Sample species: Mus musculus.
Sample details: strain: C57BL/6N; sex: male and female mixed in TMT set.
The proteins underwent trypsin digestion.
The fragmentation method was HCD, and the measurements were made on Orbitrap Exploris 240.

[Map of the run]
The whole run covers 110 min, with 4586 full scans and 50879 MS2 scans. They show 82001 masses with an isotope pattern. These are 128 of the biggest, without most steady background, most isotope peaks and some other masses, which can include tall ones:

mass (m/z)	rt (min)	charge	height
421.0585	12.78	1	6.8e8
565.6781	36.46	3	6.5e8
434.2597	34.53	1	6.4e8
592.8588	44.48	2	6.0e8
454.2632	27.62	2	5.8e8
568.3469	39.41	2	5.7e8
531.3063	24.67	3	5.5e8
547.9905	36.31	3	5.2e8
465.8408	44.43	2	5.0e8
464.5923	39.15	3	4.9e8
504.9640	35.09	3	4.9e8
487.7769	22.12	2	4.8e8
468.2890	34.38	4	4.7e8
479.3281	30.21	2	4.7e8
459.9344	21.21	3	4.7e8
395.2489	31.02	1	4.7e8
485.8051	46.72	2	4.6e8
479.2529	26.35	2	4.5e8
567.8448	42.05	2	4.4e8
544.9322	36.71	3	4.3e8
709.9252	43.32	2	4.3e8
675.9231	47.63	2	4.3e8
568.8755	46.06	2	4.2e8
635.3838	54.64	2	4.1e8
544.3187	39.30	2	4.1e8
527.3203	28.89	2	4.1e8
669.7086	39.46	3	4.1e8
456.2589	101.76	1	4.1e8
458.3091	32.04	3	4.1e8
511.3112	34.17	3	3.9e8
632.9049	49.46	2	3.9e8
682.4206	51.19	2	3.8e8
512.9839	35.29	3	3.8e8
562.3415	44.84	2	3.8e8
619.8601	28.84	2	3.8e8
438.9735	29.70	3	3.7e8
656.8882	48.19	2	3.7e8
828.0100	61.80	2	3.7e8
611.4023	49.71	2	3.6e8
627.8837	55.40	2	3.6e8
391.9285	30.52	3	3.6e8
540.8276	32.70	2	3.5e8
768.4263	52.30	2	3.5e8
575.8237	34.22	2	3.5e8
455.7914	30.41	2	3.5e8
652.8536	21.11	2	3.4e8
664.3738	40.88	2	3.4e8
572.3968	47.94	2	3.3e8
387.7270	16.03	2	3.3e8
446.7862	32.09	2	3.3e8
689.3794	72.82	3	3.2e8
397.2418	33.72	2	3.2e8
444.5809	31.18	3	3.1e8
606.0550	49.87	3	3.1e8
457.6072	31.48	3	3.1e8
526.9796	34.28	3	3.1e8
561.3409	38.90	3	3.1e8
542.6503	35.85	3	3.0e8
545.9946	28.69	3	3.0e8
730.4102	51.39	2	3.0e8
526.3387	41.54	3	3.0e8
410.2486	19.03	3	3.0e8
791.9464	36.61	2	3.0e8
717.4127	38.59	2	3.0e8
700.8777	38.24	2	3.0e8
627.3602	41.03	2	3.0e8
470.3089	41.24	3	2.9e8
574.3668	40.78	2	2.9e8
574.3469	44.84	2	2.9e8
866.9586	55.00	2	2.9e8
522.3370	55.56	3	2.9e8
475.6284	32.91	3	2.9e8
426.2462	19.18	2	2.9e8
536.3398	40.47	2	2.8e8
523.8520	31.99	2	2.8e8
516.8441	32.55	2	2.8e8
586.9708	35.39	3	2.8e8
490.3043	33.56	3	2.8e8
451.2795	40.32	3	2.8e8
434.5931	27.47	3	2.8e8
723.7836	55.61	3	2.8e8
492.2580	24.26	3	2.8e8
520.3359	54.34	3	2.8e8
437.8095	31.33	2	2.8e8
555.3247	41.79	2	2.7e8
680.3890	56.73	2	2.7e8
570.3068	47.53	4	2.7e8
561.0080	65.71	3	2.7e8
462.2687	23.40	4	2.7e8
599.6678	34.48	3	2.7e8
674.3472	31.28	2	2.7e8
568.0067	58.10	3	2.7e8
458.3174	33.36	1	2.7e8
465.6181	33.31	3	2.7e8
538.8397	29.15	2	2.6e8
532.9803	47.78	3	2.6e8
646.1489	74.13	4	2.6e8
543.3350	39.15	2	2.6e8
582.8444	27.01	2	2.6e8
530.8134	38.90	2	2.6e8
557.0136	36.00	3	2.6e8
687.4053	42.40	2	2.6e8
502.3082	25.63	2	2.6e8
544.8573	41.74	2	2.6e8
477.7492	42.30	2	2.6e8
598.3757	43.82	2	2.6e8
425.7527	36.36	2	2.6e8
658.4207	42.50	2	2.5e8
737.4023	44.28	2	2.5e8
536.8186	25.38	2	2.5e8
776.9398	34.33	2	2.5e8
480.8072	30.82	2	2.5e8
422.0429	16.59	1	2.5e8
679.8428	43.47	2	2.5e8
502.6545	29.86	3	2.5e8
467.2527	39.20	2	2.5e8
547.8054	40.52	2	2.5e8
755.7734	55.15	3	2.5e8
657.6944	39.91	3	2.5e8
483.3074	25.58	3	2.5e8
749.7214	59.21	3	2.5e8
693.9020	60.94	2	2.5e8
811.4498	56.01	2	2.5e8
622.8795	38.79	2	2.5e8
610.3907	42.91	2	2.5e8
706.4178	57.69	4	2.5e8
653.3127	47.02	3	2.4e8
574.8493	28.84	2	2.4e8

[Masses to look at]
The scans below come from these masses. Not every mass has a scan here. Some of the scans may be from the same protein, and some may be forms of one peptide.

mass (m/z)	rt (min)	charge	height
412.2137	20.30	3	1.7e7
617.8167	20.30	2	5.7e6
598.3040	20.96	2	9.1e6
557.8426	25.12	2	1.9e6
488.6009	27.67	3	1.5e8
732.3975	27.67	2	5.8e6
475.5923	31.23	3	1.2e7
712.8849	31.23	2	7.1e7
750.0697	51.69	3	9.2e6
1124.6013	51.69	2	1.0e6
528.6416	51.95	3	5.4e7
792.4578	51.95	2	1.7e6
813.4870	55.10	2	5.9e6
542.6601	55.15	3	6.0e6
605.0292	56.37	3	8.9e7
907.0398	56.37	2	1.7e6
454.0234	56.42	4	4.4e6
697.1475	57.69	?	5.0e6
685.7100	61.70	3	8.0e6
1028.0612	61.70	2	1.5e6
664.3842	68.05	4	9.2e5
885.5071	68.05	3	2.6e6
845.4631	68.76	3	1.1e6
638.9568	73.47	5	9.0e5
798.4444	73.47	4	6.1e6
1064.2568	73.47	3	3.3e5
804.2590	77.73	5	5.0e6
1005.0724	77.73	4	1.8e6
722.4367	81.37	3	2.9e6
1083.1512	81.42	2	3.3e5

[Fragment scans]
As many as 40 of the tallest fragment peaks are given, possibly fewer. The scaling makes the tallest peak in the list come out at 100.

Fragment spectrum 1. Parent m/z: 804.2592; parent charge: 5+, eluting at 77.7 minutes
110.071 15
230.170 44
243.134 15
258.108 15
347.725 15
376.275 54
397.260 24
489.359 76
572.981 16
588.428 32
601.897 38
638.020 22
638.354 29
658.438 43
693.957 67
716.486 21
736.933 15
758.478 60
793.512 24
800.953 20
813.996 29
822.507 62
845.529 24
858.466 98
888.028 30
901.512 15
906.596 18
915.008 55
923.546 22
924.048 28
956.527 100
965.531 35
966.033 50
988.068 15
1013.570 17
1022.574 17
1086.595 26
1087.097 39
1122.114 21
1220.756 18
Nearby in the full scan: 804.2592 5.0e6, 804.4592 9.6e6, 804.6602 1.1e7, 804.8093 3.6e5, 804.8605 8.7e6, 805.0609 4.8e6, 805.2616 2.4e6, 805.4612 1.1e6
Leading candidate: [+229.1629]-IHTIVISVQHNEDITLEAMQEALK[+229.1629]EQVIK[+229.1629] [very strong]
From: S-adenosylmethionine synthase isoform type-1 (Mat1a, Q91X83)
Peaks accounted for:
956.527 b15-H2O²⁺
858.466 b13²⁺
489.359 y2
693.957 y8²⁺
822.507 y10²⁺
758.478 y9²⁺
915.008 b14²⁺
376.275 y1
966.033 b15²⁺ iso1
230.170 tag ion
658.438 y7²⁺
1087.097 b17²⁺ iso1
601.897 y6²⁺
965.531 b15²⁺
588.428 y3
888.028 y11²⁺
813.996 y10-NH3²⁺
924.048 y12²⁺ iso1
1086.595 b17²⁺
397.260 b5²⁺
793.512 b5
845.529 y5
923.546 y12²⁺
1122.114 b18²⁺
716.486 y4
800.953 b12²⁺
906.596 b6
1220.756 b9
1013.570 b16-NH3²⁺
258.108 int. QE
243.134 int. LE
988.068 y13²⁺
110.071 immonium H
347.725 b4²⁺

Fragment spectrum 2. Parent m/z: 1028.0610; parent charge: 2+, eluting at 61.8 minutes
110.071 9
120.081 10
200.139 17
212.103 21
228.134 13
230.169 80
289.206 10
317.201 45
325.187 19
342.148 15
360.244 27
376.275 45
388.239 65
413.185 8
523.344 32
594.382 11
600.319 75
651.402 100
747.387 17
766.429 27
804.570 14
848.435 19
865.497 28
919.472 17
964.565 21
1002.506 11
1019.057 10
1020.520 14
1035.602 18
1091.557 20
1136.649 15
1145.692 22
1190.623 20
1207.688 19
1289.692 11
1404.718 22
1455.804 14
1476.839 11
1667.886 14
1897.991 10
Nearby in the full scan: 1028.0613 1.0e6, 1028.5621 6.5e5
Leading candidate: [+229.1629]-SAPDFTATAVVDGAFK[+229.1629] [very strong]
From: Peroxiredoxin-2 (Prdx2, Q61171)
Peaks accounted for:
651.402 y4
230.169 tag ion
600.319 b4
388.239 b2
317.201 b1
376.275 y1
523.344 y2
865.497 y6
766.429 y5
360.244 a2
1404.718 b12
964.565 y7
1190.623 b10
1091.557 b9
848.435 b6
1207.688 y10
1035.602 y8
747.387 b5
919.472 b7
1136.649 y9
1020.520 b8
1455.804 y12
1667.886 y14
594.382 y3
1289.692 b11
1002.506 b8-H2O
1019.057 precursor-H2O²⁺
120.081 immonium F
289.206 a1

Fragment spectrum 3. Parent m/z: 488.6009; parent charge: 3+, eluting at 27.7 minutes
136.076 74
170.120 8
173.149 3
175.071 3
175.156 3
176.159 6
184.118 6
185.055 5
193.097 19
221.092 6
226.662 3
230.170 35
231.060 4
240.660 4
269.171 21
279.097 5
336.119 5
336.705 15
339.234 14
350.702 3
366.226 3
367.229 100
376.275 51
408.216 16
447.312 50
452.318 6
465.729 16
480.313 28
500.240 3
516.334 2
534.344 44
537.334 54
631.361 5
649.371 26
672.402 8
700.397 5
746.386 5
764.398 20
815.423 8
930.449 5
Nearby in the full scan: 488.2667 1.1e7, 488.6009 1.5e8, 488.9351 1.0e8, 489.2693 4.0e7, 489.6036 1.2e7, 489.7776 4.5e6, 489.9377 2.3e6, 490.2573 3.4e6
Leading candidate: [+229.1629]-HIGYDDSAK[+229.1629] [very strong]
From: S-adenosylmethionine synthase isoform type-1 (Mat1a, Q91X83)
Peaks accounted for:
367.229 b1
136.076 immonium Y
537.334 b3
376.275 y1
447.312 y2
534.344 y3
230.170 tag ion
480.313 b2
649.371 y4
269.171 b3²⁺
764.398 y5
193.097 int. GY-CO
408.216 b5²⁺
465.729 b6²⁺
339.234 a1
815.423 b5
672.402 a4
452.318 a2
184.118 b1²⁺
221.092 int. GY
700.397 b4
746.386 y5-H2O
336.119 int. GYD
930.449 b6
631.361 y4-H2O
279.097 int. YD
240.660 b2²⁺
231.060 int. DD
350.702 b4²⁺
500.240 b7-H2O²⁺
516.334 y3-H2O

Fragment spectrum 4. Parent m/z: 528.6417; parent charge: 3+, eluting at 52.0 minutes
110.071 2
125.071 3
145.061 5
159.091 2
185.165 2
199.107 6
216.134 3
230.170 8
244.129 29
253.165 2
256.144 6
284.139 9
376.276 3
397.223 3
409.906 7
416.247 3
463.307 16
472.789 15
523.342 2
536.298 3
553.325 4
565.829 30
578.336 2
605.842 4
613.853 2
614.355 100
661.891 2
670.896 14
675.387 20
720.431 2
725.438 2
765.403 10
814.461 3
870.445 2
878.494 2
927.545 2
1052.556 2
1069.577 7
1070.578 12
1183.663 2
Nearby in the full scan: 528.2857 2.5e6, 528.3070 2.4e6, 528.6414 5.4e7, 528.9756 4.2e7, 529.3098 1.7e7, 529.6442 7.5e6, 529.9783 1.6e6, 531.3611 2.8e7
Leading candidate: SGVLPWLRPDSK[+229.1629] [very strong]
From: S-adenosylmethionine synthase isoform type-1 (Mat1a, Q91X83)
Peaks accounted for:
614.355 y8²⁺
565.829 y7²⁺
244.129 b3
675.387 y4
463.307 y2
472.789 y6²⁺
670.896 y9²⁺
765.403 int. PWLRPD
284.139 int. PW
230.170 tag ion
256.144 int. PW-CO
145.061 b2
553.325 int. PWLR
605.842 y8-NH3²⁺
416.247 y5²⁺
814.461 y5-NH3
397.223 int. LPW
376.276 y1
216.134 a3
159.091 immonium W
927.545 y6-NH3
578.336 y3
720.431 y10²⁺
661.891 y9-H2O²⁺

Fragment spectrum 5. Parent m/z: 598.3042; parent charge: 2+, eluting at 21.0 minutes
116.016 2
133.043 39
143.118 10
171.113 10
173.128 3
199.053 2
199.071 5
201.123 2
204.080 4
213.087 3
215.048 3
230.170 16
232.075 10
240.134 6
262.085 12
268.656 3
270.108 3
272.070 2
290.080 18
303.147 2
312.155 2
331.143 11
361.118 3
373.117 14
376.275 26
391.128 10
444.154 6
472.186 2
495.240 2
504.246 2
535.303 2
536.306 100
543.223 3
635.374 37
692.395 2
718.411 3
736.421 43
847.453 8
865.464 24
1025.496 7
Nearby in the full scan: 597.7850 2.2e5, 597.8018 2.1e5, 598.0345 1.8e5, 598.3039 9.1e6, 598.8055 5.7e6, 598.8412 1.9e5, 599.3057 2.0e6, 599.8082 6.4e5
Leading candidate: VAC[+57.0215]ETVC[+57.0215]K[+229.1629] [very strong]
From: S-adenosylmethionine synthase isoform type-1 (Mat1a, Q91X83)
Peaks accounted for:
536.306 y2
736.421 y4
133.043 immonium C(cam)
635.374 y3
376.275 y1
865.464 y5
290.080 int. C[+57.0215]E
230.170 tag ion
373.117 int. C[+57.0215]ET-H2O
262.085 int. C[+57.0215]E-CO
331.143 b3
171.113 b2
143.118 a2
391.128 int. C[+57.0215]ET
232.075 int. AC[+57.0215]
847.453 y5-H2O
1025.496 y6
204.080 int. AC[+57.0215]-CO
173.128 int. TV-CO
543.223 b5-H2O
361.118 int. AC[+57.0215]E
718.411 y4-H2O
272.070 int. C[+57.0215]E-H2O
504.246 y6-H2O²⁺
303.147 a3
201.123 int. TV

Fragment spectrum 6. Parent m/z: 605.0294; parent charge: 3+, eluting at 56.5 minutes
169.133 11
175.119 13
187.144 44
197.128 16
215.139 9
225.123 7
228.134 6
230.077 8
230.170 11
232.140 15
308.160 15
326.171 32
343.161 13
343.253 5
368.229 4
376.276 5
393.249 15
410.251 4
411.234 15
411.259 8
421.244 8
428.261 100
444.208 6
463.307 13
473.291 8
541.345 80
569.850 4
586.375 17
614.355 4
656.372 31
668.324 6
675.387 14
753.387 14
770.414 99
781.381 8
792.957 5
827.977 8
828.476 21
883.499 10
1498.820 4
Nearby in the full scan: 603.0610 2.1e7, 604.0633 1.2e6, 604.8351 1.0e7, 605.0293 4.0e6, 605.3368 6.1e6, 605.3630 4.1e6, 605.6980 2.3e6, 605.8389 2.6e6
Compared with scan 4, the neutral mass is about 229.16 Da heavier. Shared peaks include scan 4's y1, y2, y4 and y8²⁺. Moved by the same mass: scan 4's b3 to 473.291.
Leading candidate: [+229.1629]-SGVLPWLRPDSK[+229.1629] [strong]
From: S-adenosylmethionine synthase isoform type-1 (Mat1a, Q91X83)
Peaks accounted for:
586.375 b4
675.387 y4
463.307 y2
230.170 tag ion
473.291 b3
376.276 y1
569.850 b8²⁺
614.355 y8²⁺

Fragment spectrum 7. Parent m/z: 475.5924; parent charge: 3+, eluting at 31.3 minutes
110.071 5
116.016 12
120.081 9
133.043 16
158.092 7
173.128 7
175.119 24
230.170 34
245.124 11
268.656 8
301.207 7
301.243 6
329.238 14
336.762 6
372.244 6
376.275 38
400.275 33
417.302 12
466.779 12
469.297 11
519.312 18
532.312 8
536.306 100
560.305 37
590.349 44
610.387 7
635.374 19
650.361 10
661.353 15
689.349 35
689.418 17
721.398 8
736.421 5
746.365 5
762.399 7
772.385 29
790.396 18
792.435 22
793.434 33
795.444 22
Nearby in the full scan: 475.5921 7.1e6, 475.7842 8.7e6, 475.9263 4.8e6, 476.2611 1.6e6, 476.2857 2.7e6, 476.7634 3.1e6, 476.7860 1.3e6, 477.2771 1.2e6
Against scan 5, this peptide measures about 229.16 Da heavier. Recurring here: that scan's y1, y2, y3 and y4. Moved by the same mass: scan 5's b2 to 400.275, b3 to 560.305.
Leading candidate: [+229.1629]-VAC[+57.0215]ETVC[+57.0215]K[+229.1629] [very strong]
From: S-adenosylmethionine synthase isoform type-1 (Mat1a, Q91X83)
Peaks accounted for:
536.306 y2
376.275 y1
560.305 b3
689.349 b4
230.170 tag ion
400.275 b2
772.385 b5-H2O
635.374 y3
790.396 b5
133.043 immonium C(cam)
661.353 a4
329.238 b1
532.312 a3
268.656 y2²⁺
762.399 a5
301.243 a1
736.421 y4

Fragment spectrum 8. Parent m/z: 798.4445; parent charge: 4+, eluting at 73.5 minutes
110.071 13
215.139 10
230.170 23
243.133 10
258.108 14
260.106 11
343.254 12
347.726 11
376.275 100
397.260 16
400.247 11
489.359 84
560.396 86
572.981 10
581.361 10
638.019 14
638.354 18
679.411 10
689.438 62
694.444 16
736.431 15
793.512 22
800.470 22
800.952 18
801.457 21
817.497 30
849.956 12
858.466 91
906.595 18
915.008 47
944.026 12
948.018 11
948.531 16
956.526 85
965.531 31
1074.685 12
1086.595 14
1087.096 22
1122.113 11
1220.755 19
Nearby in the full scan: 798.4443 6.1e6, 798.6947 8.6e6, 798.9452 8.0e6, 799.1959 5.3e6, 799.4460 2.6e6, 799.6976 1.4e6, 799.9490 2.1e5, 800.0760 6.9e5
Compared with scan 1, this peptide measures about 826.51 Da lighter. Recurring here: that scan's b12²⁺, b13²⁺, b14²⁺, b15²⁺, b17²⁺, b18²⁺, y1 and y2.
Leading candidate: [+229.1629]-IHTIVISVQHNEDITLEAMQEALK[+229.1629] [very strong]
From: S-adenosylmethionine synthase isoform type-1 (Mat1a, Q91X83)
Peaks accounted for:
376.275 y1
858.466 b13²⁺
560.396 y3
956.526 b15-H2O²⁺
489.359 y2
689.438 y4
915.008 b14²⁺
965.531 b15²⁺
817.497 y5
230.170 tag ion
1087.096 b17²⁺ iso1
800.470 y5-NH3
793.512 b5
801.457 b12²⁺ iso1
1220.755 b9
800.952 b12²⁺
906.595 b6
397.260 b5²⁺
948.531 y6
694.444 b4
736.431 b11²⁺
1086.595 b17²⁺
258.108 int. QE
110.071 immonium H
1074.685 b8-H2O
849.956 b13-NH3²⁺
343.254 b1
347.726 b4²⁺
1122.113 b18²⁺
260.106 int. MQ
400.247 y5-H2O²⁺
679.411 b10²⁺
215.139 int. TI
243.133 int. LE
581.361 b3

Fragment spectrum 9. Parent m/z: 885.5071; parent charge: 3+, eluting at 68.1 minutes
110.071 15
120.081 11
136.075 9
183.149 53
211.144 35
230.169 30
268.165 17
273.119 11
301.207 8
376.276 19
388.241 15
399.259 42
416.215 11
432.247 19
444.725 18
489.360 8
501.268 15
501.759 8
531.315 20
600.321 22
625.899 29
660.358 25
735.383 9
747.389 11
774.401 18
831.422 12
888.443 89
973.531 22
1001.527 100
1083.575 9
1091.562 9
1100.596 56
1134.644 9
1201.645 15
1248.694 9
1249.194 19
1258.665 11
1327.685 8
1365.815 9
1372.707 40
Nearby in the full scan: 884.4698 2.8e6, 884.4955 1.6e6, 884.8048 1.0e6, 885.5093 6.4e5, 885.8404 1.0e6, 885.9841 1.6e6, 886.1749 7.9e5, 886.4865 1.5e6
Relative to scan 2, the neutral mass is about 599.39 Da heavier. Recurring here: scan 2's b2, b4, b5, b9 and y1. Shifted by that mass: that scan's y5 to 1365.815 (y8 here).
Leading candidate: [+229.1629]-SAPDFTATAVVDGAFK[+229.1629]EIK[+229.1629] [strong]
From: Peroxiredoxin-2 (Prdx2, Q61171)
Peaks accounted for:
230.169 tag ion
625.899 y7²⁺
600.321 b4
376.276 y1
388.241 b2
747.389 b5
120.081 immonium F
1365.815 y8
1083.575 b17²⁺
1091.562 b9
489.360 y2
Probable co-eluting peptide: [+229.1629]-AMVENGGLVTGNPLGI, 2+, precursor 885.98. Ions: y4 399.259, b2 432.247, b3 531.315, b4 660.358, b5 774.401, b6 831.422, b7 888.443, b8 1001.527, b9 1100.596, b10 1201.645, b11 1258.665, b12 1372.707

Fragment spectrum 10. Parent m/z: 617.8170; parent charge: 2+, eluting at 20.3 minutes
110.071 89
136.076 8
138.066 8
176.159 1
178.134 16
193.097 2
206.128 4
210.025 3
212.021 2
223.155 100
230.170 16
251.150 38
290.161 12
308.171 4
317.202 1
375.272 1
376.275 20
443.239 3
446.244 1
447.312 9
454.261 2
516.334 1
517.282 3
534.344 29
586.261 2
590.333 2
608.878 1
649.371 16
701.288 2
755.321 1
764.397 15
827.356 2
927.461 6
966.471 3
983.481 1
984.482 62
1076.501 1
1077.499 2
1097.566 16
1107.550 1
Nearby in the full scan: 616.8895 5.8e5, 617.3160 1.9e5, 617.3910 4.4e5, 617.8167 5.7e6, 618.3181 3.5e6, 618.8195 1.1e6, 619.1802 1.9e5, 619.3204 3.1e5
Compared with scan 3, this peptide measures about 229.16 Da lighter. The peaks in common include that scan's y1, y2, y3, y4 and y5. Shifted by that mass: scan 3's b2 to 251.150, b3 to 308.171, b5 to 586.261, b6 to 701.288.
Leading candidate: HIGYDDSAK[+229.1629] [very strong]
From: S-adenosylmethionine synthase isoform type-1 (Mat1a, Q91X83)
Peaks accounted for:
223.155 a2
110.071 immonium H
984.482 y7
251.150 b2
534.344 y3
376.275 y1
649.371 y4
230.170 tag ion
1097.566 y8
764.397 y5
290.161 b3-H2O
447.312 y2
136.076 immonium Y
927.461 y6
308.171 b3
966.471 y7-H2O
586.261 b5
701.288 b6
516.334 y3-H2O

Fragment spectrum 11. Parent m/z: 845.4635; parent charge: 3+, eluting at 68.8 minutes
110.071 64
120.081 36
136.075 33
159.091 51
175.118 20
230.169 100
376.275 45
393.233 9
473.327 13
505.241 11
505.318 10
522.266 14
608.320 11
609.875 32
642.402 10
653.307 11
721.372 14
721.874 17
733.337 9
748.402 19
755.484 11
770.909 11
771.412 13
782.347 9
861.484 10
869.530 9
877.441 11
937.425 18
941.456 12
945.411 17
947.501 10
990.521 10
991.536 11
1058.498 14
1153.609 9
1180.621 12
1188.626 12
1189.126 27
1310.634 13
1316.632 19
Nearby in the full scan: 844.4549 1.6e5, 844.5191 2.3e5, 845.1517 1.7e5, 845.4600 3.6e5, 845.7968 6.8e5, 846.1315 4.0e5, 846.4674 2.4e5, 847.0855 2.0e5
Leading candidate: [+229.1629]-YGASFGEFIDK[+229.1629]LNEEK[+229.1629] [very strong]
From: ATP synthase peripheral stalk subunit b, mitochondrial (Atp5pb, Q9CQQ7)
Peaks accounted for:
230.169 tag ion
376.275 y1
120.081 immonium F
136.075 immonium Y
609.875 y6²⁺
1316.632 b10
748.402 y4
941.456 b7
608.320 b4
505.318 y2
861.484 y5
393.233 b1

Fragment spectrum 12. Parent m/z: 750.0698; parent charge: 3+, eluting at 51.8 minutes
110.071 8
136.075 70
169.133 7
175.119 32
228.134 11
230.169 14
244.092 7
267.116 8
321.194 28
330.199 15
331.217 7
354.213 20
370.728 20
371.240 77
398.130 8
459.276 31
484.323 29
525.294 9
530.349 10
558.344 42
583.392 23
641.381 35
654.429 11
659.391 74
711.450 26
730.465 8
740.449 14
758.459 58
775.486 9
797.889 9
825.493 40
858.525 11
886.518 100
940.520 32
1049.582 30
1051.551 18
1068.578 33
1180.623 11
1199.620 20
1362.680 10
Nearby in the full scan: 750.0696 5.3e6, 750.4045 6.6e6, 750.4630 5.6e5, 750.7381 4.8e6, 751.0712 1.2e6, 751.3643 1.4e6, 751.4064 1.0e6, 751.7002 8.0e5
Leading candidate: [+229.1629]-TQVTVQYMQDNGAVIPVR [very strong]
From: S-adenosylmethionine synthase isoform type-1 (Mat1a, Q91X83)
Peaks accounted for:
886.518 b6
371.240 y3
659.391 b4
136.075 immonium Y
758.459 b5
558.344 b3
825.493 y8
641.381 b4-H2O
1068.578 y10
940.520 y9
175.119 y1
459.276 b2
1049.582 b7
484.323 y4
711.450 y7
583.392 y5
1199.620 y11
354.213 y3-NH3
1051.551 y10-NH3
230.169 tag ion
740.449 b5-H2O
228.134 int. QV
1180.623 b8
858.525 a6
654.429 y6
530.349 a3
1362.680 y12
730.465 a5
331.217 b1
244.092 int. QD

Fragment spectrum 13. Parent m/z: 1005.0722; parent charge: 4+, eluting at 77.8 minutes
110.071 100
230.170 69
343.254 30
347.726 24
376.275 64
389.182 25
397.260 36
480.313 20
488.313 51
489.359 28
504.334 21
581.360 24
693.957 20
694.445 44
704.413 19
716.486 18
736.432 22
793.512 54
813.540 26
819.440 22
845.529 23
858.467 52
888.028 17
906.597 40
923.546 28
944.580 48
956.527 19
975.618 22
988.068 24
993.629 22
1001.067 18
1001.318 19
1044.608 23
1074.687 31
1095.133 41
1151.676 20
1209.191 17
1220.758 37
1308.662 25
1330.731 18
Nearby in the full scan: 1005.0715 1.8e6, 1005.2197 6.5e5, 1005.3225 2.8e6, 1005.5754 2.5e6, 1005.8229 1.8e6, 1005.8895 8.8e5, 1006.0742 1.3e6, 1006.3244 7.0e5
The same neutral mass as scan 1, at another charge and at about the same time. Shared peaks include scan 1's y1, y2, y4, y5, y8²⁺, y11²⁺, y12²⁺ and y13²⁺.
Leading candidate: [+229.1629]-IHTIVISVQHNEDITLEAMQEALK[+229.1629]EQVIK[+229.1629] [very strong]
From: S-adenosylmethionine synthase isoform type-1 (Mat1a, Q91X83)
Peaks accounted for:
110.071 immonium H
230.170 tag ion
376.275 y1
793.512 b5
858.467 b13²⁺
488.313 b7-H2O²⁺
694.445 b4
1095.133 y15²⁺
906.597 b6
1220.758 b9
397.260 b5²⁺
1074.687 b8-H2O
343.254 b1
923.546 y12²⁺
489.359 y2
581.360 b3
988.068 y13²⁺
347.726 b4²⁺
1044.608 y14²⁺
845.529 y5
993.629 b7
736.432 b11²⁺
975.618 b7-H2O
480.313 b2
693.957 y8²⁺
1151.676 y16²⁺
956.527 b15-H2O²⁺
1330.731 y19²⁺
716.486 y4
1209.191 y17²⁺
888.028 y11²⁺

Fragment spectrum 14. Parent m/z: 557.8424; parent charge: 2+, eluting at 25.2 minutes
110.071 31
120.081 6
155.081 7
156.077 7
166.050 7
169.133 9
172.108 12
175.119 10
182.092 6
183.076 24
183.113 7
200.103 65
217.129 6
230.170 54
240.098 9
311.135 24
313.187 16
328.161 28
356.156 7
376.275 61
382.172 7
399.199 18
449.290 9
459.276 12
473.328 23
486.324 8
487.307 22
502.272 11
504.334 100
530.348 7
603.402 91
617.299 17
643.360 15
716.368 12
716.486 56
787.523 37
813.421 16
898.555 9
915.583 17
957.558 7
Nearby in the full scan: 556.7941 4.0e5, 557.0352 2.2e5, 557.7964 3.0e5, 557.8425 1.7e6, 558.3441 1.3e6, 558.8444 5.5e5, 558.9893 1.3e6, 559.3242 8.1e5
Leading candidate: AQQALVQK[+229.1629] [very strong]
From: ATP synthase peripheral stalk subunit b, mitochondrial (Atp5pb, Q9CQQ7)
Peaks accounted for:
504.334 y2
603.402 y3
200.103 b2
376.275 y1
716.486 y4
230.170 tag ion
787.523 y5
328.161 b3
311.135 b3-NH3
183.076 b2-NH3
487.307 y2-NH3
399.199 b4
915.583 y6
313.187 int. QAL
172.108 a2
898.555 y6-NH3
486.324 y2-H2O
382.172 b4-NH3
182.092 b2-H2O

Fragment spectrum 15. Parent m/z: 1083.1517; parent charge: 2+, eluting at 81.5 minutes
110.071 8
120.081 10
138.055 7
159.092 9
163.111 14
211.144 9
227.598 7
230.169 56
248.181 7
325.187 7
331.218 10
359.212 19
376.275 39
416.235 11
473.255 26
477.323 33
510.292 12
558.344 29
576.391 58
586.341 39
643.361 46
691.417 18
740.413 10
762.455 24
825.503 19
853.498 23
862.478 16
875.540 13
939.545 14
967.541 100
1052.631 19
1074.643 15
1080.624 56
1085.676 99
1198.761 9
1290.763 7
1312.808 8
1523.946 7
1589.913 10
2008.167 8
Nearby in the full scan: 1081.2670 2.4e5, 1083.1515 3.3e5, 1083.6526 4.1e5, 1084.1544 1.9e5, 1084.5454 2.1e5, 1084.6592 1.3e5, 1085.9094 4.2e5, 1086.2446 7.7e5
Leading candidate: [+229.1629]-EGGLGPLNIPLLADVTK[+229.1629] [very strong]
From: Peroxiredoxin-2 (Prdx2, Q61171)
Peaks accounted for:
967.541 b8
1085.676 y8
576.391 y3
1080.624 b9
230.169 tag ion
643.361 b5
376.275 y1
586.341 b4
477.323 y2
558.344 a4
473.255 b3
762.455 y5
853.498 b7
1052.631 a9
359.212 b1
825.503 a7
691.417 y4
1074.643 precursor-NH3²⁺
939.545 a8
875.540 y6
510.292 int. PLLAD
416.235 b2
740.413 b6
1589.913 b14
331.218 a1
1198.761 y9
211.144 int. PL
1312.808 y10
325.187 int. PLN
1290.763 b11

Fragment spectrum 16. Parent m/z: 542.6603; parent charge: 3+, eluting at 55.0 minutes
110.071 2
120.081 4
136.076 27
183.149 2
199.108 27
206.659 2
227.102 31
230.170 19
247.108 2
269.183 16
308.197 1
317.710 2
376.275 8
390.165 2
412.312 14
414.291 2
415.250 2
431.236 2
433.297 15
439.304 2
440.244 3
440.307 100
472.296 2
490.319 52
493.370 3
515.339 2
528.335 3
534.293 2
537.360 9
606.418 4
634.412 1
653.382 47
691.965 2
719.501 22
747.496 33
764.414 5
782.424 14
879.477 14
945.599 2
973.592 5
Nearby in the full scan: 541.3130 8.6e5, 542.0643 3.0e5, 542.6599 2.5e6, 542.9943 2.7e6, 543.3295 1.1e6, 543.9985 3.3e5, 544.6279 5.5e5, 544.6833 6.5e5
Leading candidate: [+229.1629]-PLPPLPEYGGK[+229.1629] [very strong]
From: ATP synthase peripheral stalk subunit b, mitochondrial (Atp5pb, Q9CQQ7)
Peaks accounted for:
440.307 b2
490.319 y3
653.382 y4
747.496 b5
227.102 int. PE
199.108 int. PE-CO
136.076 immonium Y
719.501 a5
230.170 tag ion
433.297 y2
879.477 y6
782.424 y5
412.312 a2
537.360 b3
376.275 y1
764.414 y5-H2O
973.592 b7
606.418 a4
440.244 y6²⁺
534.293 int. PPLPE
390.165 int. PEY
431.236 y6-H2O²⁺
945.599 a7
308.197 int. LPP
634.412 b4

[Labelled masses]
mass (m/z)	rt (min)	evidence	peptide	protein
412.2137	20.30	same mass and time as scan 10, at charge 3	HIGYDDSAK[+229.1629]	Mat1a
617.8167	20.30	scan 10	HIGYDDSAK[+229.1629]	Mat1a
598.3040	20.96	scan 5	VAC[+57.0215]ETVC[+57.0215]K[+229.1629]	Mat1a
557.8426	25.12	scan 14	AQQALVQK[+229.1629]	Atp5pb
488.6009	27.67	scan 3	[+229.1629]-HIGYDDSAK[+229.1629]	Mat1a
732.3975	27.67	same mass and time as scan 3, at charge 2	[+229.1629]-HIGYDDSAK[+229.1629]	Mat1a
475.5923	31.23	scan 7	[+229.1629]-VAC[+57.0215]ETVC[+57.0215]K[+229.1629]	Mat1a
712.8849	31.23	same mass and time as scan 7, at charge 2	[+229.1629]-VAC[+57.0215]ETVC[+57.0215]K[+229.1629]	Mat1a
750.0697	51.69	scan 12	[+229.1629]-TQVTVQYMQDNGAVIPVR	Mat1a
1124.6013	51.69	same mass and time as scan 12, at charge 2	[+229.1629]-TQVTVQYMQDNGAVIPVR	Mat1a
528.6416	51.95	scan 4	SGVLPWLRPDSK[+229.1629]	Mat1a
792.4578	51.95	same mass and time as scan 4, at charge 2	SGVLPWLRPDSK[+229.1629]	Mat1a
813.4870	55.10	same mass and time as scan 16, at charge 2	[+229.1629]-PLPPLPEYGGK[+229.1629]	Atp5pb
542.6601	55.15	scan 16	[+229.1629]-PLPPLPEYGGK[+229.1629]	Atp5pb
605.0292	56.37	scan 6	[+229.1629]-SGVLPWLRPDSK[+229.1629]	Mat1a
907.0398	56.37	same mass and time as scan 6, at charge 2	[+229.1629]-SGVLPWLRPDSK[+229.1629]	Mat1a
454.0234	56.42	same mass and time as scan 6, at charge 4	[+229.1629]-SGVLPWLRPDSK[+229.1629]	Mat1a
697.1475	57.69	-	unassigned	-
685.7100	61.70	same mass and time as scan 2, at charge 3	[+229.1629]-SAPDFTATAVVDGAFK[+229.1629]	Prdx2
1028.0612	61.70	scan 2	[+229.1629]-SAPDFTATAVVDGAFK[+229.1629]	Prdx2
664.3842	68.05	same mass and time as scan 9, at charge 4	[+229.1629]-SAPDFTATAVVDGAFK[+229.1629]EIK[+229.1629]	Prdx2
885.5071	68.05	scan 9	[+229.1629]-SAPDFTATAVVDGAFK[+229.1629]EIK[+229.1629]	Prdx2
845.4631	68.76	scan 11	[+229.1629]-YGASFGEFIDK[+229.1629]LNEEK[+229.1629]	Atp5pb
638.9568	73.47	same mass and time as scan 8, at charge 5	[+229.1629]-IHTIVISVQHNEDITLEAMQEALK[+229.1629]	Mat1a
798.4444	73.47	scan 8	[+229.1629]-IHTIVISVQHNEDITLEAMQEALK[+229.1629]	Mat1a
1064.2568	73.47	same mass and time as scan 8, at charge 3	[+229.1629]-IHTIVISVQHNEDITLEAMQEALK[+229.1629]	Mat1a
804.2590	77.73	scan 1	[+229.1629]-IHTIVISVQHNEDITLEAMQEALK[+229.1629]EQVIK[+229.1629]	Mat1a
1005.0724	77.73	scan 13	[+229.1629]-IHTIVISVQHNEDITLEAMQEALK[+229.1629]EQVIK[+229.1629]	Mat1a
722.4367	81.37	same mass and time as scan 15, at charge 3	[+229.1629]-EGGLGPLNIPLLADVTK[+229.1629]	Prdx2
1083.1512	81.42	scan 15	[+229.1629]-EGGLGPLNIPLLADVTK[+229.1629]	Prdx2

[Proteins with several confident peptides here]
- Scans 1, 3, 4, 5, 6, 7, 8, 10, 12 and 13: 6 peptides of S-adenosylmethionine synthase isoform type-1 (Mat1a, Q91X83). These scans cover residues 55-62, 90-98 and 171-229 of its 396 residues.
- Scans 2, 9 and 15: 3 peptides of Peroxiredoxin-2 (Prdx2, Q61171). These scans cover residues 11-29 and 93-109 of its 198 residues.
- Scans 11, 14 and 16: 3 peptides of ATP synthase peripheral stalk subunit b, mitochondrial (Atp5pb, Q9CQQ7). These scans cover residues 43-53, 116-131 and 155-162 of its 256 residues.